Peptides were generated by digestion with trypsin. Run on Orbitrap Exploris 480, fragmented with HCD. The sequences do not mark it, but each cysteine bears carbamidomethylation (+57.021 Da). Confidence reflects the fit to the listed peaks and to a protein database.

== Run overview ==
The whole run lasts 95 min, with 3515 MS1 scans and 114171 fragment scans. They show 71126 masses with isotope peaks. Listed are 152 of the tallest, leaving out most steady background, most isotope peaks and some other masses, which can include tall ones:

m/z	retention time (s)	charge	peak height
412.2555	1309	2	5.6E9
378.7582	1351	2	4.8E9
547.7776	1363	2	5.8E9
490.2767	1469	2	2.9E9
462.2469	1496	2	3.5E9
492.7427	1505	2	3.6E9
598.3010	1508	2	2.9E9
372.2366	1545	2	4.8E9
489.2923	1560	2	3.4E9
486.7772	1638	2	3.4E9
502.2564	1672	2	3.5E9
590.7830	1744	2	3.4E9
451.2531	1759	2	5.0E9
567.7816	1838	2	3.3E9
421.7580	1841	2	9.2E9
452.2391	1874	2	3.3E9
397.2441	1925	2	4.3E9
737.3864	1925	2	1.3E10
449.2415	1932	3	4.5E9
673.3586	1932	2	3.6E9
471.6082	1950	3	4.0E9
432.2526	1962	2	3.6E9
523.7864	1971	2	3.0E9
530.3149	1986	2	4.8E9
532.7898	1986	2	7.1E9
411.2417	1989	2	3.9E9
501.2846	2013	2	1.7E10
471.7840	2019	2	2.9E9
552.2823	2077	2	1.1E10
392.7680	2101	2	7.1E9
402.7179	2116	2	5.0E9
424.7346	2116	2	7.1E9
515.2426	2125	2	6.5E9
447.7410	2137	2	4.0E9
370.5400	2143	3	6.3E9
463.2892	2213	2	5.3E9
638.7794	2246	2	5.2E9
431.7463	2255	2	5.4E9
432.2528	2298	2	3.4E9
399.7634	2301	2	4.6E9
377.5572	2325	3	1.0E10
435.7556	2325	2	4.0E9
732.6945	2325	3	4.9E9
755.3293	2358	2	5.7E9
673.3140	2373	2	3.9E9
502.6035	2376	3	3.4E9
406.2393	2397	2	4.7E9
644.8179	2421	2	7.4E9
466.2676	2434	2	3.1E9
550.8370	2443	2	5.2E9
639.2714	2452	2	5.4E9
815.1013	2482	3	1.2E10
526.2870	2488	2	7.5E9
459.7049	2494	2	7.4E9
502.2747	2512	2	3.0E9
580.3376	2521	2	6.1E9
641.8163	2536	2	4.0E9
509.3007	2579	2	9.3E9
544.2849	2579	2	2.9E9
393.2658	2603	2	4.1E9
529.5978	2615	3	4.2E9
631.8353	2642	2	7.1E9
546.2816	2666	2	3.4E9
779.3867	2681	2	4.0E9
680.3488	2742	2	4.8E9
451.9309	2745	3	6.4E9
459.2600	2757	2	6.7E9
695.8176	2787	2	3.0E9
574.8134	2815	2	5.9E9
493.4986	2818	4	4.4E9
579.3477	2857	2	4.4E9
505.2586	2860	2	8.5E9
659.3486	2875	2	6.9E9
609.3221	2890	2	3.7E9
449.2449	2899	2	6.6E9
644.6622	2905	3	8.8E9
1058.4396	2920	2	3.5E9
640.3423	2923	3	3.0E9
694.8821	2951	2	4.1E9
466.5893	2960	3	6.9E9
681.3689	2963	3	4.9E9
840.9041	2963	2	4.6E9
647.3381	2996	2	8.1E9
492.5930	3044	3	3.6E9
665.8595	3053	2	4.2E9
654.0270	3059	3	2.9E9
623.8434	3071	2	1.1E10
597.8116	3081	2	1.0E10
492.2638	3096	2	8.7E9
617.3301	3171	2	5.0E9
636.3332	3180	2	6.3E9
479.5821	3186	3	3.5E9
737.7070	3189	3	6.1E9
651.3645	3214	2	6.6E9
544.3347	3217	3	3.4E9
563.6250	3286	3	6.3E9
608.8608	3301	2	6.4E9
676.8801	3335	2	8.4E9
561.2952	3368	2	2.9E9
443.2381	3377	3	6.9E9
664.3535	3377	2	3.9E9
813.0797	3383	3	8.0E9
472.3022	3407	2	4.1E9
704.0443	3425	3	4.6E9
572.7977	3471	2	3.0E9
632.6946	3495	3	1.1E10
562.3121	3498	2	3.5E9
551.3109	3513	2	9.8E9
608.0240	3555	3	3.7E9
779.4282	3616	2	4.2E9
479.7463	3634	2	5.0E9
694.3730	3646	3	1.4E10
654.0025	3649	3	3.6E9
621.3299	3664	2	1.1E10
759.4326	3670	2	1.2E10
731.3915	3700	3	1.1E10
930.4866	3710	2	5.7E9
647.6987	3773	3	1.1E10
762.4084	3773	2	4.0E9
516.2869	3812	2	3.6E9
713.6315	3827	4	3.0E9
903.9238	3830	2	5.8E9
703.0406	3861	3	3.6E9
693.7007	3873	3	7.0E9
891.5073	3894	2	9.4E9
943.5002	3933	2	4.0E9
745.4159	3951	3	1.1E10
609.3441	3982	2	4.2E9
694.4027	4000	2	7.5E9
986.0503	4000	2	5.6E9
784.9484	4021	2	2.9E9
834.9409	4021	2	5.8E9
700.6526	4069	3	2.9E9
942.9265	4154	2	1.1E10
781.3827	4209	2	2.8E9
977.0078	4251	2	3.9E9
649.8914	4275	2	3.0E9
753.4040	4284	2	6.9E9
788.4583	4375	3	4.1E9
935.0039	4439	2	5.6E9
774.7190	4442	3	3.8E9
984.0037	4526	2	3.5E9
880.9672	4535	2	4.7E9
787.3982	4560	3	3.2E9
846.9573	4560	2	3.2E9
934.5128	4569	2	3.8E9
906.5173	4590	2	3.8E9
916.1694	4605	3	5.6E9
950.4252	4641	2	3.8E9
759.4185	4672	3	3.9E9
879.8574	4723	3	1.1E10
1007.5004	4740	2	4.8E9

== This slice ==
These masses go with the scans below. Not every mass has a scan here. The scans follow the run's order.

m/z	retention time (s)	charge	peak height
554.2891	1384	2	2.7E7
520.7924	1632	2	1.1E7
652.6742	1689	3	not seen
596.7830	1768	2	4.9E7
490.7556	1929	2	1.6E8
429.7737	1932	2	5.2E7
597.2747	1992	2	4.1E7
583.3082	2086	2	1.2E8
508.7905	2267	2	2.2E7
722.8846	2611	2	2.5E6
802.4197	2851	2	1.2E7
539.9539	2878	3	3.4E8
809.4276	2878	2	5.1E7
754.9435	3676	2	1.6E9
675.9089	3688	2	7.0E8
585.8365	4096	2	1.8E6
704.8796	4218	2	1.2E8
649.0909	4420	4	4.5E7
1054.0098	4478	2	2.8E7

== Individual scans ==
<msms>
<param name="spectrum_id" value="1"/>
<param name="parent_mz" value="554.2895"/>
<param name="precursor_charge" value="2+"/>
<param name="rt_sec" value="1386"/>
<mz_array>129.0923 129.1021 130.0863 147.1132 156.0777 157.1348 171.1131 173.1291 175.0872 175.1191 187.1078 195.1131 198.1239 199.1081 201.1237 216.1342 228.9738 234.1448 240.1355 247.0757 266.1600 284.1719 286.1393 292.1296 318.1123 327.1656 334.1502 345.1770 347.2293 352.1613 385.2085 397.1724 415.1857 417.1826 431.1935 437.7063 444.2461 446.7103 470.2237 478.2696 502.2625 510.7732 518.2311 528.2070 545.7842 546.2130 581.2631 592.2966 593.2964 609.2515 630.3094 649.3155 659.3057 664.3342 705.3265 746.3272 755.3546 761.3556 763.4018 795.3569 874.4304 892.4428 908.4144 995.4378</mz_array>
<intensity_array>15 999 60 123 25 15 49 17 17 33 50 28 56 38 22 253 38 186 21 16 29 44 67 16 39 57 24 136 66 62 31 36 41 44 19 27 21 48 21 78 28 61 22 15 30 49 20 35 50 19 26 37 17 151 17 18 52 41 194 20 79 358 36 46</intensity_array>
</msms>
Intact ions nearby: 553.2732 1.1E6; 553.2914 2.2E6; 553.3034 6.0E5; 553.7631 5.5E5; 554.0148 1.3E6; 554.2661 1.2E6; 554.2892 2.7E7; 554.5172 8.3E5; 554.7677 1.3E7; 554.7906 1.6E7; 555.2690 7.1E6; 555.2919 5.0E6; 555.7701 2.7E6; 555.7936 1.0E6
Top candidate: SKEVADMISK
Posterior probability: 99%
Explained peaks: 129.10 = y1-H2O; 892.44 = y8; 216.13 = b2; 763.40 = y7; 234.14 = y2; 664.33 = y6; 345.18 = b3; 147.11 = y1; 874.43 = b8; 478.27 = y4; 286.14 = internal-VAD; 347.23 = y3; 510.77 = y9(2+); 130.09 = y1-NH3; 327.17 = b3-H2O; 198.12 = b2-H2O; 593.30 = y5; 171.11 = internal-VA; 417.18 = internal-VADM; 761.36 = b7; 415.19 = internal-EVAD; 318.11 = internal-ADM; 199.11 = b2-NH3; 502.26 = y9-NH3(2+); 630.31 = b6; 201.12 = internal-IS; 444.25 = b4; 431.19 = internal-ADMI; 173.13 = internal-IS-CO; 247.08 = internal-DM

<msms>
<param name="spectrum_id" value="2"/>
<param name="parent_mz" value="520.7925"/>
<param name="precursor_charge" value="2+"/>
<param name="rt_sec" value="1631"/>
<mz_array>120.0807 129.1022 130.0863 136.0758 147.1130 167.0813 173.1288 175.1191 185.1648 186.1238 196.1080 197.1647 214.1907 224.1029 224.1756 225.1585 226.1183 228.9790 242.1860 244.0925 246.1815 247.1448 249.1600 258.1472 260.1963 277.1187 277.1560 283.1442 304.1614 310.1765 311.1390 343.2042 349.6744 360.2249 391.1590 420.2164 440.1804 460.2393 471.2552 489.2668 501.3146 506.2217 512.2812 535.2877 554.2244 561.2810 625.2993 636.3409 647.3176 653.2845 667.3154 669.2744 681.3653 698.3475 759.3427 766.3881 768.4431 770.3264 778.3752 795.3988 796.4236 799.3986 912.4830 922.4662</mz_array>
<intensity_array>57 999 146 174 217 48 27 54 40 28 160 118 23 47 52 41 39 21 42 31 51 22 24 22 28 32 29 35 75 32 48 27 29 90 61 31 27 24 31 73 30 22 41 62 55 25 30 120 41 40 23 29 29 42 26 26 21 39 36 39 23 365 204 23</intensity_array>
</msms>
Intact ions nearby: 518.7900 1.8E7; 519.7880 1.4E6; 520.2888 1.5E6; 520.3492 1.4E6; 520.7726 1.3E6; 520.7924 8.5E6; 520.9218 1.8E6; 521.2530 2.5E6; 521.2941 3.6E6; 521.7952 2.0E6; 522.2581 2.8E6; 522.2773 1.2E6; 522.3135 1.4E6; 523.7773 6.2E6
Top candidate: FLYEKGGVK
Posterior probability: 30%
Other possibilities: FLYKEGGVK, 5%
The peaks leave doubt about the order of one residue pair.
Explained peaks (first sequence): 129.10 = y1-H2O; 147.11 = y1; 136.08 = Imm-Y; 130.09 = y1-NH3; 360.22 = y4; 120.08 = Imm-F; 246.18 = y2; 512.28 = prec-NH3(2+); 795.40 = b7; 778.38 = b7-NH3; 681.37 = b5

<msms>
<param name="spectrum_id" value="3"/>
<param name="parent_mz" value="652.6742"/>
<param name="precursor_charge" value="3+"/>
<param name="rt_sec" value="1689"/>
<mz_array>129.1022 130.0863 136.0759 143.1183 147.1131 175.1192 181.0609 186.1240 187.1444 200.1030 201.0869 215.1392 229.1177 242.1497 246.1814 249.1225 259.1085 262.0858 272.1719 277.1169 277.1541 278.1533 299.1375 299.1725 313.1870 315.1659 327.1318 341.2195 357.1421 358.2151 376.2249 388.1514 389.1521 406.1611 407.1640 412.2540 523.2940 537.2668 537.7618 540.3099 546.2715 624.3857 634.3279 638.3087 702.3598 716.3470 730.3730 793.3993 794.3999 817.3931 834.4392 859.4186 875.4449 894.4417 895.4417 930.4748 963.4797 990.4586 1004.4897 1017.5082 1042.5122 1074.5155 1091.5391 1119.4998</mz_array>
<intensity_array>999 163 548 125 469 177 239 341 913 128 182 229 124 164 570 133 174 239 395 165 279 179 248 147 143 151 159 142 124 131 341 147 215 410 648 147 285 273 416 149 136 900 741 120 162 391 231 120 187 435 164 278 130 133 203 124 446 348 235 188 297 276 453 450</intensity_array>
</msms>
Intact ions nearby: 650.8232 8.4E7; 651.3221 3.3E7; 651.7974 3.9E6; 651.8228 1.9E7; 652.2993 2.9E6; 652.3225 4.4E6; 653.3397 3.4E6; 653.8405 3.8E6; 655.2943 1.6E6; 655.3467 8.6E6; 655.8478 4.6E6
Top candidate: YYIIHGHQGDIDQLRK
Posterior probability: 40%
Explained peaks: 129.10 = y1-H2O; 136.08 = Imm-Y; 147.11 = y1; 299.14 = a2; 130.09 = y1-NH3; 702.36 = y12(2+); 327.13 = b2

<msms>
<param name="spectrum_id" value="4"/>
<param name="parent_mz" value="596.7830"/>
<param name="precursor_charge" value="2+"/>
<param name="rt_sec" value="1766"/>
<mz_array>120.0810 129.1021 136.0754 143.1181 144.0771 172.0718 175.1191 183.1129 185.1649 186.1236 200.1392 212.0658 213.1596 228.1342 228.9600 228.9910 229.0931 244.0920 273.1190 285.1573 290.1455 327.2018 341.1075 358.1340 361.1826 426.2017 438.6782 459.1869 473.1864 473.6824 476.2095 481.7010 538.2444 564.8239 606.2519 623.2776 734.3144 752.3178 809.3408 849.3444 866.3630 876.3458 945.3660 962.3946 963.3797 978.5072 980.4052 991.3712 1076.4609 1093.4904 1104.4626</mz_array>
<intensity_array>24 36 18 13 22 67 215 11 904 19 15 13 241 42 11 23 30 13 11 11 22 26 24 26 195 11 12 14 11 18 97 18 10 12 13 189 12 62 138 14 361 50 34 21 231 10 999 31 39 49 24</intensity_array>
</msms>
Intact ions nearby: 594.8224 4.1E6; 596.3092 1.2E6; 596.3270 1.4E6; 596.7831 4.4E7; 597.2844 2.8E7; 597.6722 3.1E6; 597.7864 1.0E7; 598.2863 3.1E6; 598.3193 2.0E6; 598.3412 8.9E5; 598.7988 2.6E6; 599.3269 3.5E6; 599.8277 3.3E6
Top candidate: VINGGEFDADR
Posterior probability: 99%
Explained peaks: 980.41 = y9; 185.16 = a2; 866.36 = y8; 213.16 = b2; 963.38 = y9-NH3; 175.12 = y1; 361.18 = y3; 623.28 = y5; 809.34 = y7; 476.21 = y4; 172.07 = internal-NG; 752.32 = y6; 1093.49 = y10; 228.13 = internal-IN; 1076.46 = y10-NH3; 229.09 = internal-NGG; 358.13 = internal-NGGE; 327.20 = b3; 120.08 = Imm-F; 144.08 = internal-NG-CO; 290.15 = y2; 962.39 = y9-H2O; 481.70 = y9-H2O(2+); 200.14 = internal-IN-CO; 459.19 = y4-NH3; 849.34 = y8-NH3; 244.09 = internal-GGE; 606.25 = y5-NH3; 734.31 = y6-H2O; 273.12 = y2-NH3; 285.16 = internal-ING; 538.24 = y10-H2O(2+)

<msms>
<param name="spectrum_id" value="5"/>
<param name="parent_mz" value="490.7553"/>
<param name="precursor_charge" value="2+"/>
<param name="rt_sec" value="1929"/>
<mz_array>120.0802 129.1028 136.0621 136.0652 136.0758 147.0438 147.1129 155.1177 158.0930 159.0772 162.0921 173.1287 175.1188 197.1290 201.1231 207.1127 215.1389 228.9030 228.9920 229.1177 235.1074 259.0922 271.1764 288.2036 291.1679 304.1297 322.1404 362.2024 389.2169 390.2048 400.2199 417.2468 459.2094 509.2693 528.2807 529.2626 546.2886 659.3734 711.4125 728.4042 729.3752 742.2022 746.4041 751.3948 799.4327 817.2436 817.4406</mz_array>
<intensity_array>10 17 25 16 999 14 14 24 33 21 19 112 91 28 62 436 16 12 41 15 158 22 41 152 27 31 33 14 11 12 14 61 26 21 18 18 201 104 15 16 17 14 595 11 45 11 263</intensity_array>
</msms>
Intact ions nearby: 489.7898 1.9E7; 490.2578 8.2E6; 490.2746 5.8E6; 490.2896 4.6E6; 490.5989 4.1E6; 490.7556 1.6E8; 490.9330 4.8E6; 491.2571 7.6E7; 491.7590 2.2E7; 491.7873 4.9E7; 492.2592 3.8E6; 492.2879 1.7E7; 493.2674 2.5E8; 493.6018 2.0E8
Top candidate: YASIEEIR
Posterior probability: 99%
Explained peaks: 136.08 = Imm-Y; 746.40 = y6; 207.11 = a2; 817.44 = y7; 546.29 = y4; 235.11 = b2; 288.20 = y2; 173.13 = internal-SI-CO; 659.37 = y5; 175.12 = y1; 201.12 = internal-SI; 417.25 = y3; 799.43 = y7-H2O; 271.18 = y2-NH3; 322.14 = b3; 158.09 = y1-NH3; 304.13 = b3-H2O; 459.21 = internal-SIEE; 259.09 = internal-EE; 159.08 = internal-AS; 528.28 = y4-H2O; 529.26 = y4-NH3; 729.38 = y6-NH3; 400.22 = y3-NH3

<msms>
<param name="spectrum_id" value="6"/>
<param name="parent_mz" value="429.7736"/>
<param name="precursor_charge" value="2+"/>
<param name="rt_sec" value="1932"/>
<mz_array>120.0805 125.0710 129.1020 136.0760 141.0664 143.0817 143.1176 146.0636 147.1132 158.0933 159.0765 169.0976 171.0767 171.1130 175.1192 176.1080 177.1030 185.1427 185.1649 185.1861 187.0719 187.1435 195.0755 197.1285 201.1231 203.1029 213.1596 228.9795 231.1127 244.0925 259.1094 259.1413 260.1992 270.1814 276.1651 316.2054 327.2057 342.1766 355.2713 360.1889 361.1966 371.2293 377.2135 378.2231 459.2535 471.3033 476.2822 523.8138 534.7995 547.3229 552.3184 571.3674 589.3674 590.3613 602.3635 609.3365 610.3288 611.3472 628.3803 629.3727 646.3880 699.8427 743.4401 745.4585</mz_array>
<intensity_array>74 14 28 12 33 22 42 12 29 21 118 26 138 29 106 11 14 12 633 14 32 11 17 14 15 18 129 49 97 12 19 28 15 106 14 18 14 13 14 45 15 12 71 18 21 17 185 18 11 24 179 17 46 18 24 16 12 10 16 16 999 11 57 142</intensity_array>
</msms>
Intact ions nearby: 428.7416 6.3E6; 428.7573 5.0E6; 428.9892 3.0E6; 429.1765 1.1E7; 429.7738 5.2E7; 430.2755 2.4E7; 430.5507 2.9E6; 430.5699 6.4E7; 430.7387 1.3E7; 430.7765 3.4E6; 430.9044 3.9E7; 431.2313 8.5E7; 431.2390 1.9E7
Top candidate: LVGIVTTR
Posterior probability: 99%
Explained peaks: 646.39 = y6; 185.16 = a2; 476.28 = y4; 745.46 = y7; 213.16 = b2; 270.18 = b3; 175.12 = y1; 377.21 = y3; 589.37 = y5; 360.19 = y3-NH3; 143.12 = internal-GI-CO; 171.11 = internal-GI; 259.14 = y2-NH3; 459.25 = y4-NH3; 158.09 = y1-NH3; 203.10 = internal-TT; 628.38 = y6-H2O; 201.12 = internal-VT; 276.17 = y2; 371.23 = internal-GIVT

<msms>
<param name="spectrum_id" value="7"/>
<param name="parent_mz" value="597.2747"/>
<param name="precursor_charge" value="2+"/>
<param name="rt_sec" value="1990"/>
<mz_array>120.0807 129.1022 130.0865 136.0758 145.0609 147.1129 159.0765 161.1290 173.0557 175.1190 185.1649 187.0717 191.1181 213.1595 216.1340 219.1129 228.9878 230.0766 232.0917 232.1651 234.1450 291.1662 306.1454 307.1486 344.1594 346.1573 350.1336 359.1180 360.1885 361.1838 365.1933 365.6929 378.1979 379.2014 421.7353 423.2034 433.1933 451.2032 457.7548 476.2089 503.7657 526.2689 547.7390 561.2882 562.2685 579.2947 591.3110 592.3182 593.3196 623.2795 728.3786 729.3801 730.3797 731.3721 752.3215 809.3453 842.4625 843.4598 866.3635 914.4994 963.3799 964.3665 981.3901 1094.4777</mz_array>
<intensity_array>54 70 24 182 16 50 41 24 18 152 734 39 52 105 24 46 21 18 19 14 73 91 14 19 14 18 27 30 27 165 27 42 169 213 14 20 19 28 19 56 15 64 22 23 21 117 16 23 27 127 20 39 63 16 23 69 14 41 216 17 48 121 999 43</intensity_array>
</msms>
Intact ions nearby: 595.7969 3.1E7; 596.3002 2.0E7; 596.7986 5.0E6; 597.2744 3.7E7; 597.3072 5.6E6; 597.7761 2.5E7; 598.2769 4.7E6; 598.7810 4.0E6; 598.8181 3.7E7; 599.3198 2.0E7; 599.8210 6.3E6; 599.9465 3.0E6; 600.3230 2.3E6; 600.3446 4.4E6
Against scan 4, the neutral mass is about 0.98 Da heavier. The peaks in common include that scan's b2, y1, y3, y4, y5, y6, y7 and y8. Moved by the same mass: scan 4's y9 to 981.39, y10 to 1094.48.
Top candidate: VIN[Deamidated]GGEFDADR
Posterior probability: 99%
Explained peaks: 981.39 = y9; 185.16 = a2; 866.36 = y8; 361.18 = y3; 175.12 = y1; 623.28 = y5; 964.37 = y9-NH3; 213.16 = b2; 809.35 = y7; 476.21 = y4; 120.08 = Imm-F; 963.38 = y9-H2O; 1094.48 = y10; 159.08 = internal-GE-CO; 187.07 = internal-GE; 359.12 = internal-N[Deamidated]GGE; 752.32 = y6; 547.74 = y10(2+); 230.08 = internal-N[Deamidated]GG; 173.06 = internal-N[Deamidated]G; 145.06 = internal-N[Deamidated]G-CO; 344.16 = y3-NH3

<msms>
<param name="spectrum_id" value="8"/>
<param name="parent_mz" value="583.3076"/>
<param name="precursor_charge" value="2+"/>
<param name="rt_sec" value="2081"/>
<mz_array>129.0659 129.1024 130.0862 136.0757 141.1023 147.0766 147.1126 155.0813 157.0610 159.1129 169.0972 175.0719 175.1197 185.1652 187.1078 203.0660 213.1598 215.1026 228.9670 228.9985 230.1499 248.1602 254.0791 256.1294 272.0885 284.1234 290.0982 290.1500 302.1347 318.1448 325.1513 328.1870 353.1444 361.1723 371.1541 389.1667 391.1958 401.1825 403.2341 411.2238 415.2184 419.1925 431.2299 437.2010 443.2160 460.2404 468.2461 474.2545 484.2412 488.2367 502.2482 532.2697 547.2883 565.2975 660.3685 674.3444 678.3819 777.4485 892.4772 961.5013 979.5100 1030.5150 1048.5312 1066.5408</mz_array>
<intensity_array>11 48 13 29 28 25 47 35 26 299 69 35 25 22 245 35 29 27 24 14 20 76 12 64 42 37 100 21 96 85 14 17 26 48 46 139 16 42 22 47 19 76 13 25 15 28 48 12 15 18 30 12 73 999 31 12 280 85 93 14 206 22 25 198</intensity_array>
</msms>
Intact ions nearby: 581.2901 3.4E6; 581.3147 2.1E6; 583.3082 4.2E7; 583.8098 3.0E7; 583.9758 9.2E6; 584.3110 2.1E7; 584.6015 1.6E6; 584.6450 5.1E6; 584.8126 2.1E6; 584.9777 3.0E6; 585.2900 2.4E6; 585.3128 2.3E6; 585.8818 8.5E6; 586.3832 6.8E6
Top candidate: VSSDVLPGYTK
Posterior probability: 99%
Explained peaks: 565.30 = y5; 159.11 = a2; 678.38 = y6; 187.11 = b2; 979.51 = y9; 1066.54 = y10; 389.17 = b4; 290.10 = internal-SSD; 302.13 = internal-SDV; 892.48 = y8; 777.45 = y7; 318.14 = internal-PGY; 419.19 = internal-PGYT; 248.16 = y2; 547.29 = y5-H2O; 169.10 = b2-H2O; 256.13 = b3-H2O; 468.25 = y4; 129.10 = y1-H2O; 361.17 = a4; 147.11 = y1; 411.22 = y3; 371.15 = b4-H2O; 272.09 = internal-SSD-H2O; 284.12 = internal-SDV-H2O; 203.07 = internal-SD; 175.07 = internal-SS; 155.08 = internal-PG; 660.37 = y6-H2O; 213.16 = internal-VL; 136.08 = Imm-Y; 460.24 = a5; 215.10 = internal-DV; 157.06 = internal-SS-H2O; 1048.53 = y10-H2O; 147.08 = internal-SS-CO; 185.17 = internal-VL-CO; 230.15 = y2-H2O; 415.22 = internal-SDVL; 488.24 = b5; 328.19 = internal-DVL; 961.50 = y9-H2O; 431.23 = internal-LPGY; 130.09 = y1-NH3

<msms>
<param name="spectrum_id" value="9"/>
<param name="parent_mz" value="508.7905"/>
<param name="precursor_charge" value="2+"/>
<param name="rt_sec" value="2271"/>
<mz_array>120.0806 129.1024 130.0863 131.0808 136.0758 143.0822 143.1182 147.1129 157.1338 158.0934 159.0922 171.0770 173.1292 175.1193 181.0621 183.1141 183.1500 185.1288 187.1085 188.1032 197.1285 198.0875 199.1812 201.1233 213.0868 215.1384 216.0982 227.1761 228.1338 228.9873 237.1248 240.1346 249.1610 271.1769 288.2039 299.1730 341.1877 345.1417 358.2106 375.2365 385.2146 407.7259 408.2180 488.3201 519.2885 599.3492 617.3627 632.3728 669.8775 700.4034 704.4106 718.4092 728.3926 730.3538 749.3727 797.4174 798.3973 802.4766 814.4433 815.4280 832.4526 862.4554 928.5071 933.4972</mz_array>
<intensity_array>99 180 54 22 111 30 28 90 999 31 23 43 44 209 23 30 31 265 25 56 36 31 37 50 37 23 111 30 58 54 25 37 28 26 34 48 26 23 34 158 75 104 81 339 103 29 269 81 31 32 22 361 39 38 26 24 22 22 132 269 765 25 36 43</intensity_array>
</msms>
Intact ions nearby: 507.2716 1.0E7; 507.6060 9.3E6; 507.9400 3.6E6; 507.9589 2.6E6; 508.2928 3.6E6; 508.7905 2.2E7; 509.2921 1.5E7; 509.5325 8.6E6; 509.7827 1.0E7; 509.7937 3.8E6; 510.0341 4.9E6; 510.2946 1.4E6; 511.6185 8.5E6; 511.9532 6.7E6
Top candidate: ALNTELSLR
Posterior probability: 99%
Explained peaks: 157.13 = a2; 832.45 = y7; 718.41 = y6; 488.32 = y4; 815.43 = y7-NH3; 617.36 = y5; 185.13 = b2; 175.12 = y1; 375.24 = y3; 814.44 = y7-H2O; 216.10 = internal-NT; 407.73 = y7-H2O(2+); 408.22 = y7-NH3(2+); 228.13 = internal-LN; 188.10 = internal-NT-CO; 201.12 = internal-LS; 299.17 = b3; 173.13 = internal-LS-CO; 928.51 = y8-NH3; 288.20 = y2; 358.21 = y3-NH3; 700.40 = y6-H2O; 198.09 = internal-NT-H2O; 158.09 = y1-NH3; 183.11 = internal-LS-H2O; 599.35 = y5-H2O; 271.18 = a3; 345.14 = internal-NTE

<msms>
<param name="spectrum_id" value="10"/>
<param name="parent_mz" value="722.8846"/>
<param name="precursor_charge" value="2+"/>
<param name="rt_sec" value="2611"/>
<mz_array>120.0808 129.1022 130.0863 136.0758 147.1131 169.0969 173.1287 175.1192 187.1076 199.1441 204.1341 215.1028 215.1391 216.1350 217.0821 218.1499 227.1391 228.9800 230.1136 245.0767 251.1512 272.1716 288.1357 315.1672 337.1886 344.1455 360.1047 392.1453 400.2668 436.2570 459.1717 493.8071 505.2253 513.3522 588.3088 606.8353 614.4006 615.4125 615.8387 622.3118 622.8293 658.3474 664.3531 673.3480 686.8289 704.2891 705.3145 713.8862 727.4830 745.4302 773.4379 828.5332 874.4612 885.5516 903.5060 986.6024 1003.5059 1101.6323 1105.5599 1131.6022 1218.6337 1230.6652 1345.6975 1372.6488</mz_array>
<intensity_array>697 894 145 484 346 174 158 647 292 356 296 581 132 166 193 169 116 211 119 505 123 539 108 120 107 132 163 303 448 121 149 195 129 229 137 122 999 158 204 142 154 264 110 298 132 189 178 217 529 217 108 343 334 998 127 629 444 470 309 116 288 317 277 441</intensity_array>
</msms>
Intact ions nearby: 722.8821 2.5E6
Top candidate: VDEDTGTITIKPR
Posterior probability: 99%
Explained peaks: 614.40 = y5; 885.55 = y8; 175.12 = y1; 986.60 = y9; 215.10 = b2; 272.17 = y2; 727.48 = y6; 245.08 = internal-DE; 1101.63 = y10; 400.27 = y3; 828.53 = y7; 1230.67 = y11; 673.35 = y12(2+); 187.11 = a2; 1345.70 = y12; 513.35 = y4; 713.89 = prec-H2O(2+); 615.84 = y11(2+); 493.81 = y9(2+); 217.08 = internal-DT; 360.10 = internal-DED; 459.17 = b4; 215.14 = internal-TI; 344.15 = b3; 606.84 = y11-H2O(2+); 664.35 = y12-H2O(2+)

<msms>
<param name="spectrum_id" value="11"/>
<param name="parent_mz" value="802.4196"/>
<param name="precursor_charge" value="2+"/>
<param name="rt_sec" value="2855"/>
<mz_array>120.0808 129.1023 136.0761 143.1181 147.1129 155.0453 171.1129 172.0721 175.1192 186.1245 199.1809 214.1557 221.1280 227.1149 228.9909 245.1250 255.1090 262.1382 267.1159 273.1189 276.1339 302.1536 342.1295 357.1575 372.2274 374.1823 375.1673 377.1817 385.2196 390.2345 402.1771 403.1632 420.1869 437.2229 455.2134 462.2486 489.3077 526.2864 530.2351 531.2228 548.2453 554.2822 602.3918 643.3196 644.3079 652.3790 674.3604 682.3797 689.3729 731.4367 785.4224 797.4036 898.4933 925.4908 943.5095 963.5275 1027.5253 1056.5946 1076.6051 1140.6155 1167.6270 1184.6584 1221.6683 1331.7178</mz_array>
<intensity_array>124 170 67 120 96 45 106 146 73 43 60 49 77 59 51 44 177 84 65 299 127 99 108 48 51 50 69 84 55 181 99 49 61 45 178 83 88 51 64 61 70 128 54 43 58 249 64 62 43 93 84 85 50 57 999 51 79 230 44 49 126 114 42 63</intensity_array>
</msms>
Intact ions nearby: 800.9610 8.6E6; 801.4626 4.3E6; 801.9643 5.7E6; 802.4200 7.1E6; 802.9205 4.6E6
Top candidate: GNTFQIPDELVKDK
Posterior probability: 99%
Explained peaks: 943.51 = y8; 273.12 = b3; 1056.59 = y9; 390.23 = y3; 455.21 = internal-IPDE; 255.11 = b3-H2O; 129.10 = y1-H2O; 172.07 = b2; 554.28 = internal-PDELV; 276.13 = internal-FQ; 1167.63 = y10-NH3; 120.08 = Imm-F; 1184.66 = y10; 342.13 = internal-PDE; 402.18 = b4-H2O; 147.11 = y1; 731.44 = y6; 489.31 = y4; 262.14 = y2; 377.18 = internal-TFQ; 548.25 = b5; 530.24 = b5-H2O; 1331.72 = y11; 682.38 = internal-PDELVK; 420.19 = b4; 531.22 = b5-NH3; 644.31 = b6-NH3; 925.49 = y8-H2O; 602.39 = y5; 372.23 = y3-H2O; 403.16 = b4-NH3; 155.05 = b2-NH3; 245.13 = a3; 643.32 = b6-H2O
Probable second peptide in the scan: AVMYLEM[Oxidation]VPGITHK, charge 2, m/z 802.91; its peaks: 171.11 = b2; 302.15 = b3; 385.22 = y3; 652.38 = y6; 1027.53 = y9; 1140.62 = y10

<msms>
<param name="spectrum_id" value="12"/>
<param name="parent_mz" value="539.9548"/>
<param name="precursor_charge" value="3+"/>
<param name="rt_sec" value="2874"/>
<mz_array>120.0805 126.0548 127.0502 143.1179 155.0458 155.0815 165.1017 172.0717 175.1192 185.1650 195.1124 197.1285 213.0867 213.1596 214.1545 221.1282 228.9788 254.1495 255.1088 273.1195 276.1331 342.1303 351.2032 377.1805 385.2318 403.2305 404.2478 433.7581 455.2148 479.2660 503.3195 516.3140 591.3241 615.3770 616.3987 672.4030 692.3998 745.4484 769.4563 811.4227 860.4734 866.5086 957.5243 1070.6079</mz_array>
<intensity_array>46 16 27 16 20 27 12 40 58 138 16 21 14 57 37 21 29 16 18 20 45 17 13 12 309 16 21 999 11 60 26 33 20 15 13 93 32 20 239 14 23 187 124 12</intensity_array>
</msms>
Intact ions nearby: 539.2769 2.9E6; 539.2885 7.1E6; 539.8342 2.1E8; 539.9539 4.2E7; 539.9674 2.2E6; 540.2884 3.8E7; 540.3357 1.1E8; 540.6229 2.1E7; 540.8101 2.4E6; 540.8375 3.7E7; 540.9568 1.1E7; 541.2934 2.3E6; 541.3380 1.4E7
Top candidate: GNTFQIPDELVKDK[Methyl]
Posterior probability: 35%
Other possibilities: GNTFQIPDELVK[Methyl]DK, 30%; GNTFQIPDELVKD[Methyl]K, 20%
Localization is not certain.
Explained peaks (first sequence): 957.52 = y8; 479.27 = y8(2+); 120.08 = Imm-F; 172.07 = b2; 503.32 = y4; 860.47 = y7; 404.25 = y3; 745.45 = y6; 273.12 = b3; 155.05 = b2-NH3; 591.32 = y10-NH3(2+); 255.11 = b3-H2O; 143.12 = y1-H2O; 616.40 = y5; 1070.61 = y9

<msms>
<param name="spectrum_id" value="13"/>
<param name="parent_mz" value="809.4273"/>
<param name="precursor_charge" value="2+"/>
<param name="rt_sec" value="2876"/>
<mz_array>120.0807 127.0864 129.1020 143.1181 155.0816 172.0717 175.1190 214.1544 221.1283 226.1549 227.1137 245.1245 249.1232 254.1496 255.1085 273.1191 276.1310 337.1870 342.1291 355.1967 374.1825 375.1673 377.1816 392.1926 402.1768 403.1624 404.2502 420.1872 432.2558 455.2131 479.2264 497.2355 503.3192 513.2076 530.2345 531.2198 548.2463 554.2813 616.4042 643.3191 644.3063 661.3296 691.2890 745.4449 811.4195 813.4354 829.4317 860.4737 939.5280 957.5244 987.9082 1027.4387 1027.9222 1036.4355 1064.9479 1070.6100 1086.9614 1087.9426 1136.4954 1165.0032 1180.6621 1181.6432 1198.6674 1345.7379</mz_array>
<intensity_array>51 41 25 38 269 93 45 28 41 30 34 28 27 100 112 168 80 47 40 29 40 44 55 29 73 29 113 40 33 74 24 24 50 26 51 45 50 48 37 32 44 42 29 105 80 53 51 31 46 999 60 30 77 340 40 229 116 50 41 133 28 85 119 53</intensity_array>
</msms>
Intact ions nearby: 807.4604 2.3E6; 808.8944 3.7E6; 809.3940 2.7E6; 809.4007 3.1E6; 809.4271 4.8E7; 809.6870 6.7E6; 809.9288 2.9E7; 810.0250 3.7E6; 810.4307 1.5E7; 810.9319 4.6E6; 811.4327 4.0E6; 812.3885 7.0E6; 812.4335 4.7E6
Compared with scan 11, the neutral mass is about 14.02 Da heavier. Recurring here: that scan's b2, b3, b4 and b5. Moved by the same mass: scan 11's y3 to 404.25, y4 to 503.32, y5 to 616.40, y6 to 745.44, y8 to 957.52.
Top candidate: GNTFQIPDELVK[Methyl]DK
Posterior probability: 50%
Other possibilities: GNTFQIPDELVKD[Methyl]K, 30%; GNTFQIPDELVKDK[Methyl], 5%
Localization is not certain.
Explained peaks (first sequence): 957.52 = y8; 1070.61 = y9; 273.12 = b3; 1198.67 = y10; 404.25 = y3; 255.11 = b3-H2O; 745.44 = y6; 172.07 = b2; 1181.64 = y10-NH3; 455.21 = internal-IPDE; 402.18 = b4-H2O; 377.18 = internal-TFQ; 1345.74 = y11; 530.23 = b5-H2O; 120.08 = Imm-F; 548.25 = b5; 503.32 = y4; 554.28 = internal-PDELV; 531.22 = b5-NH3; 644.31 = b6-NH3; 661.33 = b6; 221.13 = internal-TF-CO; 420.19 = b4; 342.13 = internal-PDE; 616.40 = y5; 643.32 = b6-H2O; 860.47 = y7; 392.19 = a4; 403.16 = b4-NH3; 1180.66 = y10-H2O; 245.12 = a3; 249.12 = internal-TF; 129.10 = y1-H2O

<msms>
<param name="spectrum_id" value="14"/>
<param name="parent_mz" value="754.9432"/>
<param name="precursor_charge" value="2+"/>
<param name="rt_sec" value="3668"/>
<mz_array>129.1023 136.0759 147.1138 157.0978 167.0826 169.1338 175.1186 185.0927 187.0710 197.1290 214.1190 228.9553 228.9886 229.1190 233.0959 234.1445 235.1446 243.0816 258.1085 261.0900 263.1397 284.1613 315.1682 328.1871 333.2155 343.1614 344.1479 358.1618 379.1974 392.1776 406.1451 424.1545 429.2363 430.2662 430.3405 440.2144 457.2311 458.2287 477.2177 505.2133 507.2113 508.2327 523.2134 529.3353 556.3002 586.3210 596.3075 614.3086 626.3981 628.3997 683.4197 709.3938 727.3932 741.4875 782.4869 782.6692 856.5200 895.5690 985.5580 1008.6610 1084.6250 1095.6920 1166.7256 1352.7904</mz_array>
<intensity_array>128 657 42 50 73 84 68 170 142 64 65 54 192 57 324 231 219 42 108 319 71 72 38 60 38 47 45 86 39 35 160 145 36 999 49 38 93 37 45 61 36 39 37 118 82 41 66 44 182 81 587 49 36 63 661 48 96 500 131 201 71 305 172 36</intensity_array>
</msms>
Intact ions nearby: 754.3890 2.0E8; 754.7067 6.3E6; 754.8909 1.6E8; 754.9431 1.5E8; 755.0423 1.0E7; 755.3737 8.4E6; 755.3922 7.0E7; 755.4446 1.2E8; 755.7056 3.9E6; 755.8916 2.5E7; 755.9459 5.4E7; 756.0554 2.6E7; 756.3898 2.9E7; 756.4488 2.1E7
Top candidate: GVGEASLIVGPAAIVR
Posterior probability: 99%
Explained peaks: 782.49 = y8; 683.42 = y7; 895.57 = y9; 1095.69 = y11; 1008.66 = y10; 626.40 = y6; 1166.73 = y12; 129.10 = a2; 258.11 = internal-GEA; 175.12 = y1; 596.31 = b7-H2O; 214.12 = b3; 157.10 = b2; 709.39 = b8-H2O; 343.16 = b4; 614.31 = b7; 586.32 = a7; 315.17 = a4; 1352.79 = y14; 727.39 = b8

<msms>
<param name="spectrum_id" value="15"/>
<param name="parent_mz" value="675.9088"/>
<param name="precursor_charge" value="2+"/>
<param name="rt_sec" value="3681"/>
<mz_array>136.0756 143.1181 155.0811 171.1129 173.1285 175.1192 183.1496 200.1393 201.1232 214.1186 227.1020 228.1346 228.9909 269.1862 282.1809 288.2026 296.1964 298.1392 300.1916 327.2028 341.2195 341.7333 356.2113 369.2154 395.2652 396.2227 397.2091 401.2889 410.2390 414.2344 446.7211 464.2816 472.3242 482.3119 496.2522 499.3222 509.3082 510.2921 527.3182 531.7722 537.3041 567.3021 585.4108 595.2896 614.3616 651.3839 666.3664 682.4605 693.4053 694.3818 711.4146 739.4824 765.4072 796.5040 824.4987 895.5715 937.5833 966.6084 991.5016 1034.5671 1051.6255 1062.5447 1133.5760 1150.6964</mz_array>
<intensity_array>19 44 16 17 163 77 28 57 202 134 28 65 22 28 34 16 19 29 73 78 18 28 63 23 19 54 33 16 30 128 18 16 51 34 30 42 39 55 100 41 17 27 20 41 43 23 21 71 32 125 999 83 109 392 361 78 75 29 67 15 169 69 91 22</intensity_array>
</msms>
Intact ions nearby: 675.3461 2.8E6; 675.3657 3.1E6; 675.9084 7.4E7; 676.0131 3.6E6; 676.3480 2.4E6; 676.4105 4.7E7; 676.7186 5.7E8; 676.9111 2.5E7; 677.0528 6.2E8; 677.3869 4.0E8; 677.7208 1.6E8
Top candidate: SLVNIIPPASALR
Posterior probability: 99%
Explained peaks: 711.41 = y7; 824.50 = y8; 201.12 = b2; 1051.63 = y10; 173.13 = a2; 214.12 = internal-VN; 414.23 = b4; 694.38 = y7-NH3; 527.32 = b5; 327.20 = internal-LVN; 175.12 = y1; 937.58 = y9; 300.19 = b3; 228.13 = internal-NI; 356.21 = y7(2+); 200.14 = internal-NI-CO; 510.29 = b5-NH3; 396.22 = b4-H2O; 614.36 = y6; 499.32 = a5; 509.31 = b5-H2O; 282.18 = b3-H2O; 397.21 = b4-NH3; 693.41 = y7-H2O; 1150.70 = y11; 341.22 = internal-NII; 537.30 = internal-PPASAL; 288.20 = y2

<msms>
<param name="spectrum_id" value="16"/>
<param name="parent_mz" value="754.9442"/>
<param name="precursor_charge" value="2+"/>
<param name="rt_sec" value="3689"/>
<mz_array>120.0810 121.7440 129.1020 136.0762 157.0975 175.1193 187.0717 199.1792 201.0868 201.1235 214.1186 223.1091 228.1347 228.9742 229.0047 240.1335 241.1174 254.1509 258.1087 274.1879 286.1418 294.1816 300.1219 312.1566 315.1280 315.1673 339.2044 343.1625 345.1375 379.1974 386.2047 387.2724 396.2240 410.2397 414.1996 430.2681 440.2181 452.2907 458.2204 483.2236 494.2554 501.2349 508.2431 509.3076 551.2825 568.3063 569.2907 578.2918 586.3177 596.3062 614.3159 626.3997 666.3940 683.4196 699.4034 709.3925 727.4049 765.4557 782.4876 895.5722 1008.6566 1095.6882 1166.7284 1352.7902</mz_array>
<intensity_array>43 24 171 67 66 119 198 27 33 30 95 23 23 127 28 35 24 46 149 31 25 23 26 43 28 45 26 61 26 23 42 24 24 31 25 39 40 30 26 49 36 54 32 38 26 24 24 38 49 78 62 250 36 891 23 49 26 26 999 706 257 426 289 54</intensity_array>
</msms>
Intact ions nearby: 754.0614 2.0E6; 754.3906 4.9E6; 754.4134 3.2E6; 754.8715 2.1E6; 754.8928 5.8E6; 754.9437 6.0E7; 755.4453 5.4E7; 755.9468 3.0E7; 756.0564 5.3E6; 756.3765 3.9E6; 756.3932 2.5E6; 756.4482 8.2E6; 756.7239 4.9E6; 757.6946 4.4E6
Same precursor as scan 14 and at about the same time. The peaks in common include that scan's y6, y7, y8, y9, y10, y11, y12 and y14.
Top candidate: GVGEASLIVGPAAIVR
Posterior probability: 99%
Explained peaks: 782.49 = y8; 683.42 = y7; 895.57 = y9; 1095.69 = y11; 1166.73 = y12; 1008.66 = y10; 626.40 = y6; 187.07 = internal-GE; 129.10 = a2; 258.11 = internal-GEA; 175.12 = y1; 214.12 = b3; 596.31 = b7-H2O; 157.10 = b2; 614.32 = b7; 343.16 = b4; 501.23 = b6; 1352.79 = y14; 483.22 = b6-H2O; 709.39 = b8-H2O; 586.32 = a7; 254.15 = internal-VGP; 315.17 = a4; 386.20 = a5; 666.39 = y7-NH3; 240.13 = internal-PAA; 201.09 = internal-EA; 274.19 = y2; 452.29 = internal-PAAIV; 201.12 = internal-SL; 727.40 = b8; 765.46 = y8-NH3; 286.14 = internal-VGE; 414.20 = b5; 387.27 = y3; 699.40 = a8

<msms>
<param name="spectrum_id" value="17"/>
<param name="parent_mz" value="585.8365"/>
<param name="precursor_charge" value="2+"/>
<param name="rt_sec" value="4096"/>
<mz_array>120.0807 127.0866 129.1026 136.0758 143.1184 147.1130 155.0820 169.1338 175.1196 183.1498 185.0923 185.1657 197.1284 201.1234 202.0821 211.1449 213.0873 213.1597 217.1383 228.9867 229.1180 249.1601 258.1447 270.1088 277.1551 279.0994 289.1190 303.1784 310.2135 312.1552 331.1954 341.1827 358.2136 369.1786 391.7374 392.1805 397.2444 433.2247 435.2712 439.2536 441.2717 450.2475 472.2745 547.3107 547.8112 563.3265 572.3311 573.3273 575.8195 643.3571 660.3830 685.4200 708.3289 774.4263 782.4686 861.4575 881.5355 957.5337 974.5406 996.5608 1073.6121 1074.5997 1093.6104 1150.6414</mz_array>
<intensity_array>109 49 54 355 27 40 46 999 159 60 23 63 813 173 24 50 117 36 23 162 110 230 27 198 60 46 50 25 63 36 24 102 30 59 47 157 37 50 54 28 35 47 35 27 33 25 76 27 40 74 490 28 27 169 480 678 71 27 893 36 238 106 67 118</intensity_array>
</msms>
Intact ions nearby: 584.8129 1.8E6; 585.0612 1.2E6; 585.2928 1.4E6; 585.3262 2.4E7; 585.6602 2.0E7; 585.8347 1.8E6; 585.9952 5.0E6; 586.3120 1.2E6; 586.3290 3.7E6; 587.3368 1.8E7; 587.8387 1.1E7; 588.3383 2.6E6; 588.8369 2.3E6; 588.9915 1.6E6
Top candidate: PIVSNPLFQR
Posterior probability: 99%
Explained peaks: 861.46 = y7; 660.38 = y5; 1073.61 = y9; 774.43 = y6; 175.12 = y1; 120.08 = Imm-F; 643.36 = y5-NH3; 310.21 = b3; 183.15 = a2; 211.14 = b2; 433.22 = y3-NH3; 450.25 = y3; 397.24 = b4; 996.56 = b9; 358.21 = internal-PLF; 303.18 = y2; 563.33 = y4

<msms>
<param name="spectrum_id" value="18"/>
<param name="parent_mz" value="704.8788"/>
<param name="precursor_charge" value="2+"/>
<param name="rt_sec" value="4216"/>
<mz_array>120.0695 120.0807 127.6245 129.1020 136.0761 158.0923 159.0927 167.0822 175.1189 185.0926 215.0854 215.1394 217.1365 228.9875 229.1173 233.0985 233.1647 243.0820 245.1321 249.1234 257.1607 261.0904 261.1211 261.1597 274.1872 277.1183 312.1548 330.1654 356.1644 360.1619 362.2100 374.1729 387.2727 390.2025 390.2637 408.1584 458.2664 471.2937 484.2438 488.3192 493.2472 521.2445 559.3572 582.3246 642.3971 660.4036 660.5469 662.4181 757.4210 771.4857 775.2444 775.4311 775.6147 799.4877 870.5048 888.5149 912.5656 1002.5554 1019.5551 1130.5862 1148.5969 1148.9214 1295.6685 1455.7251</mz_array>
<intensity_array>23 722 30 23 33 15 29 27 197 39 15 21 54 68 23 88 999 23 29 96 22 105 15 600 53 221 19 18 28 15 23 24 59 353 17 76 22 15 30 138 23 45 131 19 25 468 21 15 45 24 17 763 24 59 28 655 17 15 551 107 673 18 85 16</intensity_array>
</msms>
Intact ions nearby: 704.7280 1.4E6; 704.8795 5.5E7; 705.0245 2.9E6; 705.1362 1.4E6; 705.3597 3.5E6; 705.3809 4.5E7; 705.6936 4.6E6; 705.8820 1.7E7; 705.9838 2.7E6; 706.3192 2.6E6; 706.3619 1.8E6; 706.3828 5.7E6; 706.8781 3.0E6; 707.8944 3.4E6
Top candidate: LFEMLDTATLVR
Posterior probability: 99%
Explained peaks: 233.16 = a2; 775.43 = y7; 120.08 = Imm-F; 1148.60 = y10; 888.51 = y8; 261.16 = b2; 1019.56 = y9; 660.40 = y6; 390.20 = b3; 277.12 = internal-FE; 175.12 = y1; 488.32 = y4; 559.36 = y5; 1130.59 = y10-H2O; 261.09 = internal-EM; 249.12 = internal-FE-CO; 1295.67 = y11; 408.16 = internal-FEM; 387.27 = y3; 217.14 = internal-ML-CO; 274.19 = y2; 757.42 = y7-H2O; 521.24 = b4; 245.13 = internal-ML; 870.50 = y8-H2O; 356.16 = internal-EML-H2O; 642.40 = y6-H2O; 374.17 = internal-EML; 493.25 = a4; 229.12 = internal-LD; 243.08 = internal-EM-H2O; 362.21 = a3; 257.16 = y2-NH3; 215.14 = internal-TL; 312.15 = internal-LDT-H2O; 330.17 = internal-LDT; 471.29 = y4-NH3; 360.16 = internal-MLD; 158.09 = y1-NH3

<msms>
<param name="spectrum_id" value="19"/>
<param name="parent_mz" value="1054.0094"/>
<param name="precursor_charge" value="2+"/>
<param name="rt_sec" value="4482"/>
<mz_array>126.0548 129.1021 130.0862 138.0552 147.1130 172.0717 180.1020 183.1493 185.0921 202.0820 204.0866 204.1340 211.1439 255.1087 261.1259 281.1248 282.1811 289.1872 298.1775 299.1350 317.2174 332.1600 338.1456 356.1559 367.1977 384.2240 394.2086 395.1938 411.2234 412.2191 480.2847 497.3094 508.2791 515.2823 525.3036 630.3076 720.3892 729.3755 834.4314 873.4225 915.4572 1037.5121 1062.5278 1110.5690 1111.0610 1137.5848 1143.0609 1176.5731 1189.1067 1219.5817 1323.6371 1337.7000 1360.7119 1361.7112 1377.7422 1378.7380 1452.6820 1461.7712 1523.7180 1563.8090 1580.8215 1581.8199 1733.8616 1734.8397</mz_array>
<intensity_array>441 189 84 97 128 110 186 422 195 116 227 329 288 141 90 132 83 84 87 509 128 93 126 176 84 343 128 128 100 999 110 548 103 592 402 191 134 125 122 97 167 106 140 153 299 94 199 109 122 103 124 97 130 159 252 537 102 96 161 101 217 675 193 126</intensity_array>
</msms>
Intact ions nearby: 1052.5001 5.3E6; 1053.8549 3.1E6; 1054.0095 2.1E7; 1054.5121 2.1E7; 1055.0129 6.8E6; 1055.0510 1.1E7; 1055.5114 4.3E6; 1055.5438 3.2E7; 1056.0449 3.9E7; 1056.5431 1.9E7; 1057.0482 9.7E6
Top candidate: GNTTPIAEFNFWVDPEAAK
Posterior probability: 99%
Explained peaks: 515.28 = y5; 1733.86 = y15; 630.31 = y6; 129.10 = y1-H2O; 356.16 = b4-H2O; 915.46 = y8; 1523.72 = y13; 255.11 = b3-H2O; 1062.53 = y9; 147.11 = y1; 729.38 = y7; 1323.64 = y11; 172.07 = b2; 1176.57 = y10; 1452.68 = y12; 411.22 = internal-PIAE; 289.19 = y3; 130.09 = y1-NH3; 282.18 = internal-PIA

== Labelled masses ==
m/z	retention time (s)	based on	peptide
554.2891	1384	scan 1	SKEVADMISK
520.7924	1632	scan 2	FLYEKGGVK (only a guess)
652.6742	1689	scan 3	YYIIHGHQGDIDQLRK (only a guess)
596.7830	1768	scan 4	VINGGEFDADR
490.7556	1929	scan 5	YASIEEIR
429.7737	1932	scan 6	LVGIVTTR
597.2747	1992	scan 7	VIN[Deamidated]GGEFDADR
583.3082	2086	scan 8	VSSDVLPGYTK
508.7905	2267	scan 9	ALNTELSLR
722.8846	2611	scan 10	VDEDTGTITIKPR
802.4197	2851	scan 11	GNTFQIPDELVKDK
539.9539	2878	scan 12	GNTFQIPDELVKDK[Methyl] (site uncertain)
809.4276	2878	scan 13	GNTFQIPDELVK[Methyl]DK (site uncertain)
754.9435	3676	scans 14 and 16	GVGEASLIVGPAAIVR
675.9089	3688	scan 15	SLVNIIPPASALR
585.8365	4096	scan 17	PIVSNPLFQR
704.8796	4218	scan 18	LFEMLDTATLVR
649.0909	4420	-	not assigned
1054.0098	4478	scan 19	GNTTPIAEFNFWVDPEAAK